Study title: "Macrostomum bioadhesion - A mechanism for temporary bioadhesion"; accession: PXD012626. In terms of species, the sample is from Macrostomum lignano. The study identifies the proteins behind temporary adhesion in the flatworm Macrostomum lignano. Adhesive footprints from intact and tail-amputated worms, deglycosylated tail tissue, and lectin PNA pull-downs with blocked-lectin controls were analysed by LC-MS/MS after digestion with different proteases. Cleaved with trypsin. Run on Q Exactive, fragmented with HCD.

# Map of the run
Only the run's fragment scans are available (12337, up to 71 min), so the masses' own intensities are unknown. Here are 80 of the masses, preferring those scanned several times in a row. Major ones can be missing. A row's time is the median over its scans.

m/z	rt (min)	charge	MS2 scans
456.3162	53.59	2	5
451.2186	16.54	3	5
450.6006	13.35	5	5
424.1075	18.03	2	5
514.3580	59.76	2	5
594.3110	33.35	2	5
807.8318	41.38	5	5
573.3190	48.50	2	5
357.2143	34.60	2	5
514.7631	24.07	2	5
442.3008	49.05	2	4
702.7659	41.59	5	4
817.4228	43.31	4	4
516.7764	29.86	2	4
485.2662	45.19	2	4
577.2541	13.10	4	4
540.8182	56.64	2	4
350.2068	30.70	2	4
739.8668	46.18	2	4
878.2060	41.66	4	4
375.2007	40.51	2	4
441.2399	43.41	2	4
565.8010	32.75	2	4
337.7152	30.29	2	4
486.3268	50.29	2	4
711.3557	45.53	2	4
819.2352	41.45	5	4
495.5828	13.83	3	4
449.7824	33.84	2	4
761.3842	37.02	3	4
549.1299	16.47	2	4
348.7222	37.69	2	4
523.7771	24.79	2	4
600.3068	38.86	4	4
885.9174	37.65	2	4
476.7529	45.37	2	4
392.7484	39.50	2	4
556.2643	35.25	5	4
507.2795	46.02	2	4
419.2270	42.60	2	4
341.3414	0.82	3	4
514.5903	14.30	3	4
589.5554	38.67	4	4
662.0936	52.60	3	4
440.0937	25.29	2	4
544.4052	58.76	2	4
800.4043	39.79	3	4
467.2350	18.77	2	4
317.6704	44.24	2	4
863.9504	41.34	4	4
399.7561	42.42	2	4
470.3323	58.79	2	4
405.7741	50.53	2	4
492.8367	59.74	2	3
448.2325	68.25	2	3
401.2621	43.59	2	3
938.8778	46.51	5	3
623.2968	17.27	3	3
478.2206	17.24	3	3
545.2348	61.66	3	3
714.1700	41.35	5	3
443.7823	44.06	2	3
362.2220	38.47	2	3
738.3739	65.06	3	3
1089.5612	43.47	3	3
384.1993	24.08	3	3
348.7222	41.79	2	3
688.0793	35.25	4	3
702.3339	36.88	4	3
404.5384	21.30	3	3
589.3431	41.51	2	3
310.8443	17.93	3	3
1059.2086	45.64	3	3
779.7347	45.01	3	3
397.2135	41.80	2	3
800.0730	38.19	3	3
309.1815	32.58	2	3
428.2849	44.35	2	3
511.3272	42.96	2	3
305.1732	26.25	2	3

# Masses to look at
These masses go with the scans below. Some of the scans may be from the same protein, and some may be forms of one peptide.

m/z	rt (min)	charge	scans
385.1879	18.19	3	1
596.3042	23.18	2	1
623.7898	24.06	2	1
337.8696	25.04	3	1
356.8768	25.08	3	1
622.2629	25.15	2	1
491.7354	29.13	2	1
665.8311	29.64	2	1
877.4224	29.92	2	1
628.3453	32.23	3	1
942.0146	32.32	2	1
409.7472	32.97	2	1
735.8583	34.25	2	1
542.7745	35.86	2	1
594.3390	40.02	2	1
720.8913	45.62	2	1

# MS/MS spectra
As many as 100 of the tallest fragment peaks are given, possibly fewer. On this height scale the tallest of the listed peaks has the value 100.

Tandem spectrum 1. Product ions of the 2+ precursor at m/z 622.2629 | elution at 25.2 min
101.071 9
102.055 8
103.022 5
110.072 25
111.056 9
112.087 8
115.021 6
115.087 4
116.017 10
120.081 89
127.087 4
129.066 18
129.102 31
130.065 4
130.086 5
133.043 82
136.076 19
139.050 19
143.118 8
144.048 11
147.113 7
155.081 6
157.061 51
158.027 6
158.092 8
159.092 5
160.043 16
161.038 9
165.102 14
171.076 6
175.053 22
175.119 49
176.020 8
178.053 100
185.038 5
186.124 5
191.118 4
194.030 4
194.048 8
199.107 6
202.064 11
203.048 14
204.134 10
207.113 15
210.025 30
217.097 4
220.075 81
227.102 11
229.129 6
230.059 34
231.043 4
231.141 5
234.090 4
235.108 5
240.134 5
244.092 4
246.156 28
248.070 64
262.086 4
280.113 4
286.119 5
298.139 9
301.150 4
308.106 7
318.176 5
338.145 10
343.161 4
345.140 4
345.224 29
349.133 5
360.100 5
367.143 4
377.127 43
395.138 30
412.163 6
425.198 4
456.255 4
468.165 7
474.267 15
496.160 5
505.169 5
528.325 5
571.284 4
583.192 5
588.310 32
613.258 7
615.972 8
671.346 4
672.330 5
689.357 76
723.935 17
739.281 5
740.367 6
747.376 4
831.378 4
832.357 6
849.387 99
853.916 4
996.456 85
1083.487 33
Sequence: C(cam)SFC(cam)TNEVAR (0.99)
Source protein: VWFD domain-containing protein (A0A1I8GGF5)
Peak labels: 175.119 y1 | 246.156 y2 | 345.224 y3 | 474.267 y4 | 588.310 y5 | 689.357 y6 | 849.387 y7 | 425.198 y7 2+ | 996.456 y8 | 1083.487 y9 | 248.070 b2 | 395.138 b3 | 158.092 y1-NH3 | 229.129 y2-NH3 | 456.255 y4-H2O | 571.284 y5-NH3 | 671.346 y6-H2O | 672.330 y6-NH3 | 831.378 y7-H2O | 832.357 y7-NH3 | 230.059 b2-H2O | 377.127 b3-H2O | 133.043 a1 | 220.075 a2 | 367.143 a3 | 613.258 precursor-H2O 2+ | 207.113 internal SF-CO | 217.097 internal SF-H2O | 234.090 internal C(cam)T-CO | 235.108 internal SF | 244.092 internal NE | 262.086 internal C(cam)T | 280.113 internal FC(cam)-CO | 308.106 internal FC(cam) | 343.161 internal NEV | 345.140 internal TNE | 505.169 internal C(cam)TNE | 102.055 immonium E | 112.087 immonium R-NH3 | 120.081 immonium F

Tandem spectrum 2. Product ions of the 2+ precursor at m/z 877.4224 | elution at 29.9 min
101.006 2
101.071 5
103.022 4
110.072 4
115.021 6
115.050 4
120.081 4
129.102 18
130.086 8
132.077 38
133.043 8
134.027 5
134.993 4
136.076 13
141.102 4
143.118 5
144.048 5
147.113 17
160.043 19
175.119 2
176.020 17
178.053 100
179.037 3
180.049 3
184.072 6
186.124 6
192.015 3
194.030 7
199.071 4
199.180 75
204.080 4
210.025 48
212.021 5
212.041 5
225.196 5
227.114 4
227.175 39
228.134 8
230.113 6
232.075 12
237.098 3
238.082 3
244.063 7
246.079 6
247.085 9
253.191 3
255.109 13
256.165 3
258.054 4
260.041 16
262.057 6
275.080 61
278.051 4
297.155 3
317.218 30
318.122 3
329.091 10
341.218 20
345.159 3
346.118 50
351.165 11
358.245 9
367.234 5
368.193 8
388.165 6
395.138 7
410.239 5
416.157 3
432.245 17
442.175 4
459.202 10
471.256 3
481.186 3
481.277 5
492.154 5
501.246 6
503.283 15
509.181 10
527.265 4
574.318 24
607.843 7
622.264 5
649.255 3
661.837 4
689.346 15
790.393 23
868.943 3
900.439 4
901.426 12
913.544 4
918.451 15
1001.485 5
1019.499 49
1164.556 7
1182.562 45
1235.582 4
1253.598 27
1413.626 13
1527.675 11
Sequence: LINC(cam)AYTQTDAADGIK (0.99)
Source protein: VWFD domain-containing protein (A0A1I8GGF5)
Peak labels: 147.113 y1 | 317.218 y3 | 432.245 y4 | 503.283 y5 | 574.318 y6 | 689.346 y7 | 790.393 y8 | 918.451 y9 | 1019.499 y10 | 1182.562 y11 | 1253.598 y12 | 1413.626 y13 | 1527.675 y14 | 227.175 b2 | 341.218 b3 | 501.246 b4 | 129.102 y1-H2O | 130.086 y1-NH3 | 900.439 y9-H2O | 901.426 y9-NH3 | 1001.485 y10-H2O | 1164.556 y11-H2O | 1235.582 y12-H2O | 199.180 a2 | 204.080 internal C(cam)A-CO | 228.134 internal IN | 230.113 internal TQ | 232.075 internal C(cam)A | 247.085 internal NC(cam)-CO | 275.080 internal NC(cam) | 346.118 internal NC(cam)A | 388.165 internal INC(cam) | 395.138 internal C(cam)AY | 459.202 internal INC(cam)A | 509.181 internal NC(cam)AY | 101.071 immonium Q | 133.043 immonium C(cam) | 136.076 immonium Y

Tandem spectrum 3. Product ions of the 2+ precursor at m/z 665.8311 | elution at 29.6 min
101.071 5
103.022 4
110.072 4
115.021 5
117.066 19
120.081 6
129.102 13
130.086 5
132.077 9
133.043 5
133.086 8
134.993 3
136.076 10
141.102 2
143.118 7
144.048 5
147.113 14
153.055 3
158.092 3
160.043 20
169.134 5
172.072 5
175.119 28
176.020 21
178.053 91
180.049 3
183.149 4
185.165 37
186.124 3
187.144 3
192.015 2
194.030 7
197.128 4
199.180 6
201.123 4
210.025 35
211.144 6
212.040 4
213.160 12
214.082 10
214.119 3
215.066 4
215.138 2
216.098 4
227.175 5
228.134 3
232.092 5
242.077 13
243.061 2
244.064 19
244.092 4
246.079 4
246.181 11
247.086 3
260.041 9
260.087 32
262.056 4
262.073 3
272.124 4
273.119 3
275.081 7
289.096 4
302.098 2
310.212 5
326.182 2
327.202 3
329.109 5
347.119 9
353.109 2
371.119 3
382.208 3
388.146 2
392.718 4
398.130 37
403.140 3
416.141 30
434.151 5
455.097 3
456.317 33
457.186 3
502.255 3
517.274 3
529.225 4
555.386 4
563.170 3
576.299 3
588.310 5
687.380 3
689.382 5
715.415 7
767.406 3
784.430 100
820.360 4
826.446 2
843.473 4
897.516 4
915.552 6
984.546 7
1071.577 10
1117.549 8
Sequence: (cam)-SDSSIPVANIDR (0.65) / SD(cam)SSIPVANIDR (0.05)
Localization is not certain.
Source protein: VWFD domain-containing protein (A0A1I8GGF5), if the peptide is right
Peak labels (best match): 175.119 y1 | 517.274 y4 | 588.310 y5 | 687.380 y6 | 784.430 y7 | 392.718 y7 2+ | 897.516 y8 | 984.546 y9 | 1071.577 y10 | 260.087 b2 | 347.119 b3 | 434.151 b4 | 158.092 y1-NH3 | 273.119 y2-NH3 | 767.406 y7-NH3 | 242.077 b2-H2O | 329.109 b3-H2O | 416.141 b4-H2O | 529.225 b5-H2O | 117.066 a1 | 232.092 a2 | 310.212 internal IPV | 382.208 internal PVAN

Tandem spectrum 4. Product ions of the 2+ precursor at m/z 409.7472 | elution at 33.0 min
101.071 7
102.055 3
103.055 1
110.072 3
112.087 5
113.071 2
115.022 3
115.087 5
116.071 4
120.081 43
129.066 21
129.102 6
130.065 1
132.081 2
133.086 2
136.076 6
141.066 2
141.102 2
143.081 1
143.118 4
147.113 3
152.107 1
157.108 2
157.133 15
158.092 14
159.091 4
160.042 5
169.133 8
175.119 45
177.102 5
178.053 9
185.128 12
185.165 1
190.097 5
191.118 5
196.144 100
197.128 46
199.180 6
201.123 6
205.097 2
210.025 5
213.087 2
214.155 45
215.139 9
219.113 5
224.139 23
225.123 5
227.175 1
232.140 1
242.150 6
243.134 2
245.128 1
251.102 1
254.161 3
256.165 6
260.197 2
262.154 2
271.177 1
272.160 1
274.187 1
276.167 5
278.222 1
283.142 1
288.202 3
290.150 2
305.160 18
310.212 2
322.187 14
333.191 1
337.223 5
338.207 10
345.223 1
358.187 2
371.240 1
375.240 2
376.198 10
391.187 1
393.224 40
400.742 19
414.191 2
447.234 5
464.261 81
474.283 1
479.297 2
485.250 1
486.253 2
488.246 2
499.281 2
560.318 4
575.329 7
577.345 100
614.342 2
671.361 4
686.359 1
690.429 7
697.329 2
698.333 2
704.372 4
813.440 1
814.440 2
Sequence: QILAAFR (0.99)
Source protein: VWFD domain-containing protein (A0A1I8GGF5)
Peak labels: 175.119 y1 | 322.187 y2 | 393.224 y3 | 464.261 y4 | 577.345 y5 | 690.429 y6 | 242.150 b2 | 157.108 y1-H2O | 158.092 y1-NH3 | 305.160 y2-NH3 | 376.198 y3-NH3 | 447.234 y4-NH3 | 560.318 y5-NH3 | 224.139 b2-H2O | 225.123 b2-NH3 | 337.223 b3-H2O | 338.207 b3-NH3 | 479.297 b5-H2O | 101.071 a1 | 214.155 a2 | 400.742 precursor-H2O 2+ | 115.087 internal AA-CO | 143.081 internal AA | 157.133 internal LA-CO | 185.128 internal LA | 191.118 internal AF-CO | 199.180 internal IL-CO | 219.113 internal AF | 227.175 internal IL | 256.165 internal LAA | 290.150 internal AAF | 112.087 immonium R-NH3 | 120.081 immonium F

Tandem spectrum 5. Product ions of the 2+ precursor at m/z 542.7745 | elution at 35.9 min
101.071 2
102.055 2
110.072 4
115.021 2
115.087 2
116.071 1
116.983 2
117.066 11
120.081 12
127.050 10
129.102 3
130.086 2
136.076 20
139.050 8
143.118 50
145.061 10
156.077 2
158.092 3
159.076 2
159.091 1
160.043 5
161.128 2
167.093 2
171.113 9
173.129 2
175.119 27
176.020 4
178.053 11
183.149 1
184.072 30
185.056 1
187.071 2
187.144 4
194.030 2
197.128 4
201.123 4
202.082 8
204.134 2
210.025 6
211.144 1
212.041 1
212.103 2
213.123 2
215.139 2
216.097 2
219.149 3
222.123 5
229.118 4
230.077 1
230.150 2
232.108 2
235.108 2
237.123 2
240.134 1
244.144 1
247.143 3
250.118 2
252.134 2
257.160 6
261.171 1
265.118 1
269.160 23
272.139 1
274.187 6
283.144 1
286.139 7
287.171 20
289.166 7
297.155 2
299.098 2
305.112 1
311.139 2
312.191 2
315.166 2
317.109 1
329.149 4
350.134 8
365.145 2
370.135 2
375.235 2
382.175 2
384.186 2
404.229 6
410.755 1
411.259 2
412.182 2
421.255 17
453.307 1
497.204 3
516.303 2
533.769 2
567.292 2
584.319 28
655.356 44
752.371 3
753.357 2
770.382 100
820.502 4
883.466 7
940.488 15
Sequence: GSGIDAYFVR (0.99)
Source protein: VWFD domain-containing protein (A0A1I8GGF5)
Peak labels: 175.119 y1 | 274.187 y2 | 421.255 y3 | 584.319 y4 | 655.356 y5 | 770.382 y6 | 883.466 y7 | 940.488 y8 | 145.061 b2 | 202.082 b3 | 315.166 b4 | 158.092 y1-NH3 | 257.160 y2-NH3 | 404.229 y3-NH3 | 567.292 y4-NH3 | 752.371 y6-H2O | 753.357 y6-NH3 | 127.050 b2-H2O | 184.072 b3-H2O | 297.155 b4-H2O | 412.182 b5-H2O | 117.066 a2 | 287.171 a4 | 533.769 precursor-H2O 2+ | 143.118 internal GI-CO | 159.076 internal DA-CO | 171.113 internal GI | 187.071 internal DA | 201.123 internal ID-CO | 219.149 internal FV-CO | 229.118 internal ID | 235.108 internal AY | 247.143 internal FV | 283.144 internal YF-CO | 286.139 internal GID | 311.139 internal YF | 350.134 internal DAY | 382.175 internal AYF | 497.204 internal DAYF | 120.081 immonium F | 136.076 immonium Y

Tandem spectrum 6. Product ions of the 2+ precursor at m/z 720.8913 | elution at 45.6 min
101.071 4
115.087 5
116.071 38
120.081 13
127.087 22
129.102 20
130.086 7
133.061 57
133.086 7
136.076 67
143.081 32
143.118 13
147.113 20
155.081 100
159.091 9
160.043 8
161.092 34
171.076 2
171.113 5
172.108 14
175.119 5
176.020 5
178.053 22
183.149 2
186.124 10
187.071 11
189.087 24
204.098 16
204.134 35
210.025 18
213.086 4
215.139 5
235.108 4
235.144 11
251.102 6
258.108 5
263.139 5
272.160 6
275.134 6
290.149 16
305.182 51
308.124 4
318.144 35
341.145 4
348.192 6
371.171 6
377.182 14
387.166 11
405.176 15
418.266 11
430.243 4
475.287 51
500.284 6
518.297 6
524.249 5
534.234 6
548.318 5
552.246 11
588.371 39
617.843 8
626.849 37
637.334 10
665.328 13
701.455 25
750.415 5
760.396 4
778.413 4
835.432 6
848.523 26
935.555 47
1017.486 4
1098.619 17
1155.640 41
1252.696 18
Sequence: STPGYSFLLGLTGK (0.99)
Source protein: VWFD domain-containing protein (A0A1I8GGF5)
Peak labels: 147.113 y1 | 204.134 y2 | 305.182 y3 | 418.266 y4 | 475.287 y5 | 588.371 y6 | 701.455 y7 | 848.523 y8 | 935.555 y9 | 1098.619 y10 | 1155.640 y11 | 1252.696 y12 | 626.849 y12 2+ | 189.087 b2 | 129.102 y1-H2O | 130.086 y1-NH3 | 186.124 y2-H2O | 617.843 y12-H2O 2+ | 171.076 b2-H2O | 161.092 a2 | 127.087 internal PG-CO | 143.118 internal LG-CO | 155.081 internal PG | 171.113 internal LG | 215.139 internal LT | 235.108 internal SF | 251.102 internal YS | 272.160 internal GLT | 308.124 internal GYS | 318.144 internal PGY | 348.192 internal SFL | 405.176 internal PGYS | 552.246 internal PGYSF | 665.328 internal PGYSFL | 120.081 immonium F | 136.076 immonium Y

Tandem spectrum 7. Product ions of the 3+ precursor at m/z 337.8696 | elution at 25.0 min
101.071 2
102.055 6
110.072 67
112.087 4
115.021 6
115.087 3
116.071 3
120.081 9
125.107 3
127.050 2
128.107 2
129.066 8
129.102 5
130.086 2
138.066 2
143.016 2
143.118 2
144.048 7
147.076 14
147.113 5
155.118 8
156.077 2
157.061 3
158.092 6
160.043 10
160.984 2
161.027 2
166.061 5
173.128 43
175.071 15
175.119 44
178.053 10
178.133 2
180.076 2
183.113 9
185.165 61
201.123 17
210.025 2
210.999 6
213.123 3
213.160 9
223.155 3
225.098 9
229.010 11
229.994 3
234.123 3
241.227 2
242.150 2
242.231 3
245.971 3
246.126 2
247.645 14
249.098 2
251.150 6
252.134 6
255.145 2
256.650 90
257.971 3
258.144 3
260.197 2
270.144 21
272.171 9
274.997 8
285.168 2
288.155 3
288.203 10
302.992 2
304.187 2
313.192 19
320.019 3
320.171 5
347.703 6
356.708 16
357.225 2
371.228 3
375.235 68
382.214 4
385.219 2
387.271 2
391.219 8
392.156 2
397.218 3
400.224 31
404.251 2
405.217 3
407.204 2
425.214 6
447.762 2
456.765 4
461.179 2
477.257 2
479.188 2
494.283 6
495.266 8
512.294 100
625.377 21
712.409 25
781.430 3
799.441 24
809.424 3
Sequence: VLSSIHSLR (0.99)
Source protein: VWFD domain-containing protein (A0A1I8GGF5)
Peak labels: 175.119 y1 | 288.203 y2 | 375.235 y3 | 512.294 y4 | 256.650 y4 2+ | 625.377 y5 | 313.192 y5 2+ | 712.409 y6 | 356.708 y6 2+ | 799.441 y7 | 400.224 y7 2+ | 456.765 y8 2+ | 213.160 b2 | 158.092 y1-NH3 | 357.225 y3-H2O | 494.283 y4-H2O | 495.266 y4-NH3 | 247.645 y4-H2O 2+ | 304.187 y5-H2O 2+ | 347.703 y6-H2O 2+ | 781.430 y7-H2O | 391.219 y7-H2O 2+ | 447.762 y8-H2O 2+ | 185.165 a2 | 147.076 internal SS-CO | 157.061 internal SS-H2O | 173.128 internal LS-CO | 175.071 internal SS | 183.113 internal LS-H2O | 201.123 internal LS | 223.155 internal IH-CO | 225.098 internal HS | 251.150 internal IH | 270.144 internal LSS-H2O | 288.155 internal LSS | 425.214 internal SSIH | 110.072 immonium H | 112.087 immonium R-NH3

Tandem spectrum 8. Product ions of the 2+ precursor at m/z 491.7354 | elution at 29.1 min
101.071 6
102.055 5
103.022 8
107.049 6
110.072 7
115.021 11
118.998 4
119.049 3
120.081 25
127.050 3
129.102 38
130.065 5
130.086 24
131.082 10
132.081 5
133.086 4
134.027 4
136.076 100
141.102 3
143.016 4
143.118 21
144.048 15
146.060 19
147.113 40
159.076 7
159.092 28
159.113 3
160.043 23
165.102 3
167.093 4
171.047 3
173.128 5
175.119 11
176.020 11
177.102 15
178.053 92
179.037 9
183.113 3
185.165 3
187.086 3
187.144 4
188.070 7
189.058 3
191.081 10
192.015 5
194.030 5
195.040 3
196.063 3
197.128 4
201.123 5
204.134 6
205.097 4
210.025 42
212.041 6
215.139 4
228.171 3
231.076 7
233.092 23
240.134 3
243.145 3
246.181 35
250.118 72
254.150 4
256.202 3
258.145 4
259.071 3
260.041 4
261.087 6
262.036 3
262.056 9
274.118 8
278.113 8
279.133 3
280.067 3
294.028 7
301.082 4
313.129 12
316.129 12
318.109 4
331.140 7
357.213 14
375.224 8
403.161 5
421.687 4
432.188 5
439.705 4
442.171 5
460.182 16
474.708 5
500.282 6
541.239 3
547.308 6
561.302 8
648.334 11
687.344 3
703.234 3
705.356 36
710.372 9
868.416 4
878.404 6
Sequence: NYGSWEVK (0.99)
Source protein: VWFD domain-containing protein (A0A1I8GGF5)
Peak labels: 147.113 y1 | 246.181 y2 | 375.224 y3 | 561.302 y4 | 648.334 y5 | 705.356 y6 | 868.416 y7 | 278.113 b2 | 129.102 y1-H2O | 130.086 y1-NH3 | 228.171 y2-H2O | 357.213 y3-H2O | 687.344 y6-H2O | 261.087 b2-NH3 | 318.109 b3-NH3 | 250.118 a2 | 313.129 internal GSW-H2O | 331.140 internal GSW | 403.161 internal SWE | 460.182 internal GSWE | 102.055 immonium E | 136.076 immonium Y | 159.092 immonium W

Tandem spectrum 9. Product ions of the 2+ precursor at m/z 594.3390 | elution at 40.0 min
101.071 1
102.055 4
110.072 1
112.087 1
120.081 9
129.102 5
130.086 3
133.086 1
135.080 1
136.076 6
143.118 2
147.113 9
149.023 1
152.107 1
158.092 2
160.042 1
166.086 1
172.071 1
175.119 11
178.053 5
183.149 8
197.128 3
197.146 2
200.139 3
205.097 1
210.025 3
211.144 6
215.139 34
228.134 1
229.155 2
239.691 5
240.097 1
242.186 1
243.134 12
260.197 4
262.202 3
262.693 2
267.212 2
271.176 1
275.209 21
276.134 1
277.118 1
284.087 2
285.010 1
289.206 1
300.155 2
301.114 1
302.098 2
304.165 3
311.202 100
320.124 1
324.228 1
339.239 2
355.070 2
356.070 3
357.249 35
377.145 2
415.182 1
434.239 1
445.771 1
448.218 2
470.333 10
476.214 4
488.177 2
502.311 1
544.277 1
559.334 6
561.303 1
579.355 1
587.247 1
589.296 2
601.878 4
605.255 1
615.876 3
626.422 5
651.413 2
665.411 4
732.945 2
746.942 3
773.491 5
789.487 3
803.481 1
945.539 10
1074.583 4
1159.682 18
Sequence: LEGDFGVLPLK (0.99)
Source protein: VWFD domain-containing protein (A0A1I8GGF5)
Peak labels: 147.113 y1 | 260.197 y2 | 357.249 y3 | 470.333 y4 | 626.422 y6 | 773.491 y7 | 945.539 y9 | 1074.583 y10 | 243.134 b2 | 300.155 b3 | 415.182 b4 | 129.102 y1-H2O | 130.086 y1-NH3 | 242.186 y2-H2O | 339.239 y3-H2O | 215.139 a2 | 284.087 internal EGD-H2O | 302.098 internal EGD | 304.165 internal FGV | 320.124 internal GDF | 324.228 internal LPL | 377.145 internal GDFG | 102.055 immonium E | 120.081 immonium F

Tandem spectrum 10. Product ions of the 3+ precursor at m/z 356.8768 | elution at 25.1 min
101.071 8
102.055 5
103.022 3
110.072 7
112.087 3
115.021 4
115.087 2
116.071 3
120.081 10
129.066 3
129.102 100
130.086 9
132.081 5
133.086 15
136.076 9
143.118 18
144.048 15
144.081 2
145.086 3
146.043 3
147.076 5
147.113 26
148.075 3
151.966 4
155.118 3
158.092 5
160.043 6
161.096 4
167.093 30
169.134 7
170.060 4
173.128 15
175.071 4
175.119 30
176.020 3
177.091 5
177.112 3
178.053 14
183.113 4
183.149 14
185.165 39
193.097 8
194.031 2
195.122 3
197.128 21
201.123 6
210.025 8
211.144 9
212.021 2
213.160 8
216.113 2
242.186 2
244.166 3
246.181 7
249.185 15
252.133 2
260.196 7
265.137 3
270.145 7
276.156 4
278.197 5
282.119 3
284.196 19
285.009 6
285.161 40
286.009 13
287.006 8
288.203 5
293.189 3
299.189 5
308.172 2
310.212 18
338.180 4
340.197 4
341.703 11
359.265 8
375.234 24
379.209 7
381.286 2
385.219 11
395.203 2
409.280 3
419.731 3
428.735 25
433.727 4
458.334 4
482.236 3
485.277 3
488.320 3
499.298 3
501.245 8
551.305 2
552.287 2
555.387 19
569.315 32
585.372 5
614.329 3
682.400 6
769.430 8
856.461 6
Against scan 7, the neutral mass is about 57.02 Da heavier. The peaks in common include that scan's b2, y1, y2 and y3. Shifted by that mass, divided by the ion's charge: scan 7's y4 to 569.315, y4 2+ to 285.161, y5 to 682.400, y5 2+ to 341.703, y6 to 769.430.
Sequence: VLSSIH(cam)SLR (0.90)
Source protein: VWFD domain-containing protein (A0A1I8GGF5)
Peak labels: 175.119 y1 | 288.203 y2 | 375.234 y3 | 569.315 y4 | 285.161 y4 2+ | 682.400 y5 | 341.703 y5 2+ | 769.430 y6 | 385.219 y6 2+ | 856.461 y7 | 428.735 y7 2+ | 485.277 y8 2+ | 213.160 b2 | 158.092 y1-NH3 | 551.305 y4-H2O | 552.287 y4-NH3 | 276.156 y4-H2O 2+ | 419.731 y7-H2O 2+ | 185.165 a2 | 395.203 internal SIH(cam) | 482.236 internal SSIH(cam) | 110.072 immonium H | 112.087 immonium R-NH3

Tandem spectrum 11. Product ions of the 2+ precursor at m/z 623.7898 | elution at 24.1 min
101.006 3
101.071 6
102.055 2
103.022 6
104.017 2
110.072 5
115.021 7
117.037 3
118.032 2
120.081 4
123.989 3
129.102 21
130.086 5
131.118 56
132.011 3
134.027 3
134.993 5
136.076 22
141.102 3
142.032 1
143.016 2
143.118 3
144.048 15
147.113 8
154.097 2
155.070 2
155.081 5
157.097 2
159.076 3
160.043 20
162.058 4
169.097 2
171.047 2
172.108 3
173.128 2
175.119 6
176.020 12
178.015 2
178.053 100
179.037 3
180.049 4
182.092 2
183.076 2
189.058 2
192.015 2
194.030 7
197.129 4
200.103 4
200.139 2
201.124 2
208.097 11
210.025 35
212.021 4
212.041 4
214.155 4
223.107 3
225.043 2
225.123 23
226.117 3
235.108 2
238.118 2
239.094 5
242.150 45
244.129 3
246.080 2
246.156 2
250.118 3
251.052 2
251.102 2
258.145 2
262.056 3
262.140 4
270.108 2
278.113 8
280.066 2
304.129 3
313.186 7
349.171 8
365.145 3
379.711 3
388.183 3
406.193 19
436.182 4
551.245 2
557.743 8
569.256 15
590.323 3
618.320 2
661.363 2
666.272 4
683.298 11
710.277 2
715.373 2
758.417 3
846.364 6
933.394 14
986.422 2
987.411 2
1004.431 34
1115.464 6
Sequence: LQASYNYGSDK via the M+1 peak (0.99)
Source protein: VWFD domain-containing protein (A0A1I8GGF5)
Peak labels: 147.113 y1 | 262.140 y2 | 349.171 y3 | 406.193 y4 | 569.256 y5 | 683.298 y6 | 846.364 y7 | 933.394 y8 | 1004.431 y9 | 242.150 b2 | 313.186 b3 | 129.102 y1-H2O | 130.086 y1-NH3 | 244.129 y2-H2O | 388.183 y4-H2O | 551.245 y5-H2O | 666.272 y6-NH3 | 986.422 y9-H2O | 987.411 y9-NH3 | 1115.464 y10-NH3 | 557.743 y10-H2O 2+ | 225.123 b2-NH3 | 214.155 a2 | 365.145 internal SYN | 436.182 internal ASYN | 101.071 immonium Q | 136.076 immonium Y

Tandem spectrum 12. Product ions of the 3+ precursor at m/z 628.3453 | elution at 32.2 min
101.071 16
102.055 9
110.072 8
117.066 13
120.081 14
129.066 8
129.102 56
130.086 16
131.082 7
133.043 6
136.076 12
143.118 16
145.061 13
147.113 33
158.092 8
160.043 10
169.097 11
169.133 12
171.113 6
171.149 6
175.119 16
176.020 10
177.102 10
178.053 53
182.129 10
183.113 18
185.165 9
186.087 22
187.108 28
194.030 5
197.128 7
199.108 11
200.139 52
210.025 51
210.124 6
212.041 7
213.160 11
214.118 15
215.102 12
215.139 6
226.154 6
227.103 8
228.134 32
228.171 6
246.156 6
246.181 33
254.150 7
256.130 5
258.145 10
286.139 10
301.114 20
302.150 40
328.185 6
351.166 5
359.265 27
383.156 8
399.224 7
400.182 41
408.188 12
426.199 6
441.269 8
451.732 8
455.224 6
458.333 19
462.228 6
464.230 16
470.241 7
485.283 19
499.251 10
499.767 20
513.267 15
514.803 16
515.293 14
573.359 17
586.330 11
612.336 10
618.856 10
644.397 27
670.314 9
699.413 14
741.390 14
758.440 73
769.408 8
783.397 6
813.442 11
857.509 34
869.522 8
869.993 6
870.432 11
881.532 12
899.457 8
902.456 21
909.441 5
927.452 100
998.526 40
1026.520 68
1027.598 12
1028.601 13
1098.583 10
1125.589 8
Sequence: SGLTRPEEGVVNADVIVK (0.99)
Source protein: VWFD domain-containing protein (A0A1I8GGF5)
Peak labels: 147.113 y1 | 246.181 y2 | 359.265 y3 | 458.333 y4 | 573.359 y5 | 644.397 y6 | 758.440 y7 | 857.509 y8 | 813.442 y15 2+ | 869.993 y16 2+ | 145.061 b2 | 258.145 b3 | 515.293 b5 | 741.390 b7 | 870.432 b8 | 927.452 b9 | 464.230 b9 2+ | 1026.520 b10 | 1125.589 b11 | 129.102 y1-H2O | 130.086 y1-NH3 | 228.171 y2-H2O | 909.441 b9-H2O | 455.224 b9-H2O 2+ | 117.066 a2 | 899.457 a9 | 998.526 a10 | 286.139 internal EGV | 301.114 internal NAD | 328.185 internal DVI | 399.224 internal ADVI | 400.182 internal VNAD | 102.055 immonium E

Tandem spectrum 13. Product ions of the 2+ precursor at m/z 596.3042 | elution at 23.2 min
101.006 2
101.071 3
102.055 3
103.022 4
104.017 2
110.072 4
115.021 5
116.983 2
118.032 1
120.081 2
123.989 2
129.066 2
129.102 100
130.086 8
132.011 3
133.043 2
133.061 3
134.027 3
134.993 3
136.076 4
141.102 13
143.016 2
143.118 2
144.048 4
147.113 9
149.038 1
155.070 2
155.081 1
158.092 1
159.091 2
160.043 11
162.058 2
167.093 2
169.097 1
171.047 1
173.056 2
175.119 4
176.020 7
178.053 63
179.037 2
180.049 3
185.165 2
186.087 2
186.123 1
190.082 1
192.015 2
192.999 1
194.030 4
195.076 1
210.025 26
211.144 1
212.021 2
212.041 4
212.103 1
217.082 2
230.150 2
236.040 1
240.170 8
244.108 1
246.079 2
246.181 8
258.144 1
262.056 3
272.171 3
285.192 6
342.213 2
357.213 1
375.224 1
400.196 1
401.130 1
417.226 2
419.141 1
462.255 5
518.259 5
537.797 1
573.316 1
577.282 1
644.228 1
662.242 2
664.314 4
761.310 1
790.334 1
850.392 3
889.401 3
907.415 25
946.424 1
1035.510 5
Sequence: (cam)-VKGWSDSEVK (0.90)
Source protein: VWFD domain-containing protein (A0A1I8GGF5)
Peak labels: 147.113 y1 | 246.181 y2 | 375.224 y3 | 462.255 y4 | 577.282 y5 | 664.314 y6 | 850.392 y7 | 907.415 y8 | 1035.510 y9 | 518.259 y9 2+ | 285.192 b2 | 342.213 b3 | 946.424 b8 | 130.086 y1-NH3 | 357.213 y3-H2O | 889.401 y8-H2O | 129.102 a1 | 186.123 internal KG | 217.082 internal SE | 244.108 internal GW | 419.141 internal SDSE | 102.055 immonium E | 159.091 immonium W

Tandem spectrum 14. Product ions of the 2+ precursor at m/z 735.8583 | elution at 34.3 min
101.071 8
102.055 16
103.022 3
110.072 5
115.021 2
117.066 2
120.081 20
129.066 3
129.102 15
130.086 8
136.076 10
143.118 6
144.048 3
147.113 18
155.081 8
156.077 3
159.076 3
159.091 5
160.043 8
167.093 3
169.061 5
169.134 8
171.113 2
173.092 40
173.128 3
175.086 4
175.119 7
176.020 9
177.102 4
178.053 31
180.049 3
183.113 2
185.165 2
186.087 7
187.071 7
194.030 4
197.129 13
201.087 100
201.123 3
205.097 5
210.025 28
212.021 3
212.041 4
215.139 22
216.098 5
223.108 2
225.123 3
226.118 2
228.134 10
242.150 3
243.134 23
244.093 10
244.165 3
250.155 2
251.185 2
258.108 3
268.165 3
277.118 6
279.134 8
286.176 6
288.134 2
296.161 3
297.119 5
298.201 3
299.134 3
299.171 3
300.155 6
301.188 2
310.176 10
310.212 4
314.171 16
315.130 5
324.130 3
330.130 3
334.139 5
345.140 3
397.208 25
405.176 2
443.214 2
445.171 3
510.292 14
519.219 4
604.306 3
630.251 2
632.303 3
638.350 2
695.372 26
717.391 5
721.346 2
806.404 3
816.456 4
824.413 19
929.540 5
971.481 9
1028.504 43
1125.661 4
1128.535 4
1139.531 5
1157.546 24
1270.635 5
Sequence: AEIEGFEGQISYK (0.99)
Source protein: VWFD domain-containing protein (A0A1I8GGF5)
Peak labels: 147.113 y1 | 310.176 y2 | 397.208 y3 | 510.292 y4 | 638.350 y5 | 695.372 y6 | 824.413 y7 | 971.481 y8 | 1028.504 y9 | 1157.546 y10 | 1270.635 y11 | 201.087 b2 | 314.171 b3 | 443.214 b4 | 129.102 y1-H2O | 130.086 y1-NH3 | 806.404 y7-H2O | 1139.531 y10-H2O | 296.161 b3-H2O | 173.092 a2 | 286.176 a3 | 159.076 internal EG-CO | 169.061 internal EG-H2O | 173.128 internal IS-CO | 177.102 internal GF-CO | 183.113 internal IS-H2O | 186.087 internal GQ | 187.071 internal EG | 201.123 internal IS | 205.097 internal GF | 215.139 internal EI-CO | 225.123 internal EI-H2O | 242.150 internal QI | 243.134 internal EI | 277.118 internal FE | 297.119 internal EGQ-H2O | 299.171 internal GQI | 300.155 internal IEG | 315.130 internal EGQ | 334.139 internal EGF | 101.071 immonium Q | 102.055 immonium E | 120.081 immonium F | 136.076 immonium Y

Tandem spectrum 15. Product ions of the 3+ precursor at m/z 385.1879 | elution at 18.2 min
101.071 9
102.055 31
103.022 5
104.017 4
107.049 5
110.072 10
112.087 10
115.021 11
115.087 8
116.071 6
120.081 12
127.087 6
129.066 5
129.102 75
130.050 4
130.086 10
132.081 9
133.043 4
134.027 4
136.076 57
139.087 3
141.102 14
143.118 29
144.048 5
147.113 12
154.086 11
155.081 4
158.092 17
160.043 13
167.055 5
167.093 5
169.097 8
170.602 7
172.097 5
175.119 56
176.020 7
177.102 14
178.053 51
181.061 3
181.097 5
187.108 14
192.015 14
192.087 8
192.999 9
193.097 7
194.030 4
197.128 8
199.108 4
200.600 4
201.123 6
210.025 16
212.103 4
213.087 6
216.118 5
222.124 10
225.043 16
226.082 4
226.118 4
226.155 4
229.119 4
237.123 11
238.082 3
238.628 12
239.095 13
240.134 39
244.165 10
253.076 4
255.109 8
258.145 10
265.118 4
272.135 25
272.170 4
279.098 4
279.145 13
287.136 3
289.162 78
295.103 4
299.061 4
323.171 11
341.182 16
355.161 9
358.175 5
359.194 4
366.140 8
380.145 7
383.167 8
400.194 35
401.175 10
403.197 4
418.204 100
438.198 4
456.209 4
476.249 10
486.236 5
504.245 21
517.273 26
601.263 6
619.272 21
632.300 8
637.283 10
Sequence: EKTYDVENR (0.99)
Source protein: VWFD domain-containing protein (A0A1I8GGF5)
Peak labels: 175.119 y1 | 289.162 y2 | 418.204 y3 | 517.273 y4 | 632.300 y5 | 258.145 b2 | 359.194 b3 | 637.283 b5 | 158.092 y1-NH3 | 272.135 y2-NH3 | 400.194 y3-H2O | 401.175 y3-NH3 | 200.600 y3-H2O 2+ | 240.134 b2-H2O | 341.182 b3-H2O | 504.245 b4-H2O | 619.272 b5-H2O | 102.055 a1 | 201.123 internal VE-CO | 229.119 internal VE | 237.123 internal TY-CO | 265.118 internal TY | 279.098 internal YD | 380.145 internal TYD | 112.087 immonium R-NH3 | 136.076 immonium Y

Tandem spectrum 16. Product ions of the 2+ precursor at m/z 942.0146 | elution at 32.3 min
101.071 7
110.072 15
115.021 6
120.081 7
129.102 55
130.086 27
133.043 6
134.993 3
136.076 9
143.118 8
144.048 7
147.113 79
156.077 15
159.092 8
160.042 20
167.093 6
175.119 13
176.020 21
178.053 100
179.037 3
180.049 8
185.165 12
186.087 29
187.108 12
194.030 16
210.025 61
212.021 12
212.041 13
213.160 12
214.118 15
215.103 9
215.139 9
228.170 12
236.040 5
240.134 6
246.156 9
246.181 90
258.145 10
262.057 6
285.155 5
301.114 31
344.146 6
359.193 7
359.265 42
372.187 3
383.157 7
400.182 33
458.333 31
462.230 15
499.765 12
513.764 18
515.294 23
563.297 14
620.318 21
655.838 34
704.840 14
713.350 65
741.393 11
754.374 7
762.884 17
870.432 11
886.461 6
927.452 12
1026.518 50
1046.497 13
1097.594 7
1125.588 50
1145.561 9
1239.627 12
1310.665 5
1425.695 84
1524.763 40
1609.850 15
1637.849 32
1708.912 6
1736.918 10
The same neutral mass as scan 12, at another charge and at about the same time. The peaks in common include scan 12's b8, b9, b10, b11, y1, y2, y3 and y4.
Sequence: SGLTRPEEGVVNADVIVK (0.99)
Source protein: VWFD domain-containing protein (A0A1I8GGF5)
Peak labels: 147.113 y1 | 246.181 y2 | 359.265 y3 | 458.333 y4 | 258.145 b3 | 359.193 b4 | 515.294 b5 | 741.393 b7 | 870.432 b8 | 927.452 b9 | 1026.518 b10 | 513.764 b10 2+ | 1125.588 b11 | 563.297 b11 2+ | 1239.627 b12 | 620.318 b12 2+ | 1310.665 b13 | 655.838 b13 2+ | 1425.695 b14 | 713.350 b14 2+ | 1524.763 b15 | 762.884 b15 2+ | 1637.849 b16 | 1736.918 b17 | 129.102 y1-H2O | 130.086 y1-NH3 | 228.170 y2-H2O | 240.134 b3-H2O | 704.840 b14-NH3 2+ | 754.374 b15-NH3 2+ | 1097.594 a11 | 1609.850 a16 | 1708.912 a17 | 185.165 internal VI-CO | 186.087 internal NA | 187.108 internal DV-CO | 213.160 internal VI | 214.118 internal VN | 215.103 internal DV | 215.139 internal LT | 285.155 internal VNA | 301.114 internal NAD | 400.182 internal VNAD

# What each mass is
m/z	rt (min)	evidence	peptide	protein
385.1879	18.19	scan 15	EKTYDVENR	VWFD domain-containing protein (A0A1I8GGF5)
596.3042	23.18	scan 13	(cam)-VKGWSDSEVK	VWFD domain-containing protein (A0A1I8GGF5)
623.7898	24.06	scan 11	LQASYNYGSDK via the M+1 peak	VWFD domain-containing protein (A0A1I8GGF5)
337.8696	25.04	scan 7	VLSSIHSLR	VWFD domain-containing protein (A0A1I8GGF5)
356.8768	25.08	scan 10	VLSSIH(cam)SLR	VWFD domain-containing protein (A0A1I8GGF5)
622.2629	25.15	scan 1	C(cam)SFC(cam)TNEVAR	VWFD domain-containing protein (A0A1I8GGF5)
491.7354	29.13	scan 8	NYGSWEVK	VWFD domain-containing protein (A0A1I8GGF5)
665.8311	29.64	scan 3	(cam)-SDSSIPVANIDR (uncertain)	VWFD domain-containing protein (A0A1I8GGF5), if the peptide is right
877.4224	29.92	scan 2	LINC(cam)AYTQTDAADGIK	VWFD domain-containing protein (A0A1I8GGF5)
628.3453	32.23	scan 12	SGLTRPEEGVVNADVIVK	VWFD domain-containing protein (A0A1I8GGF5)
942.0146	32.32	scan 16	SGLTRPEEGVVNADVIVK	VWFD domain-containing protein (A0A1I8GGF5)
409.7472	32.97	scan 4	QILAAFR	VWFD domain-containing protein (A0A1I8GGF5)
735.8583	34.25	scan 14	AEIEGFEGQISYK	VWFD domain-containing protein (A0A1I8GGF5)
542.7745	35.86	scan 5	GSGIDAYFVR	VWFD domain-containing protein (A0A1I8GGF5)
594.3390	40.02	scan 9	LEGDFGVLPLK	VWFD domain-containing protein (A0A1I8GGF5)
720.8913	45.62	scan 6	STPGYSFLLGLTGK	VWFD domain-containing protein (A0A1I8GGF5)

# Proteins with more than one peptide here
- Scans 1, 2, 4, 5, 6, 7, 8, 9, 10, 11, 12, 13, 14, 15 and 16: 13 peptides of VWFD domain-containing protein (A0A1I8GGF5). These scans cover residues 1448-1465, 1471-1479, 1501-1509, 1590-1599, 1731-1741, 1836-1862, 1918-1925, 1970-1979, 2025-2031, 2039-2054, 2075-2085 and 2130-2139 of its 3924 residues. Scan 3 may belong here too.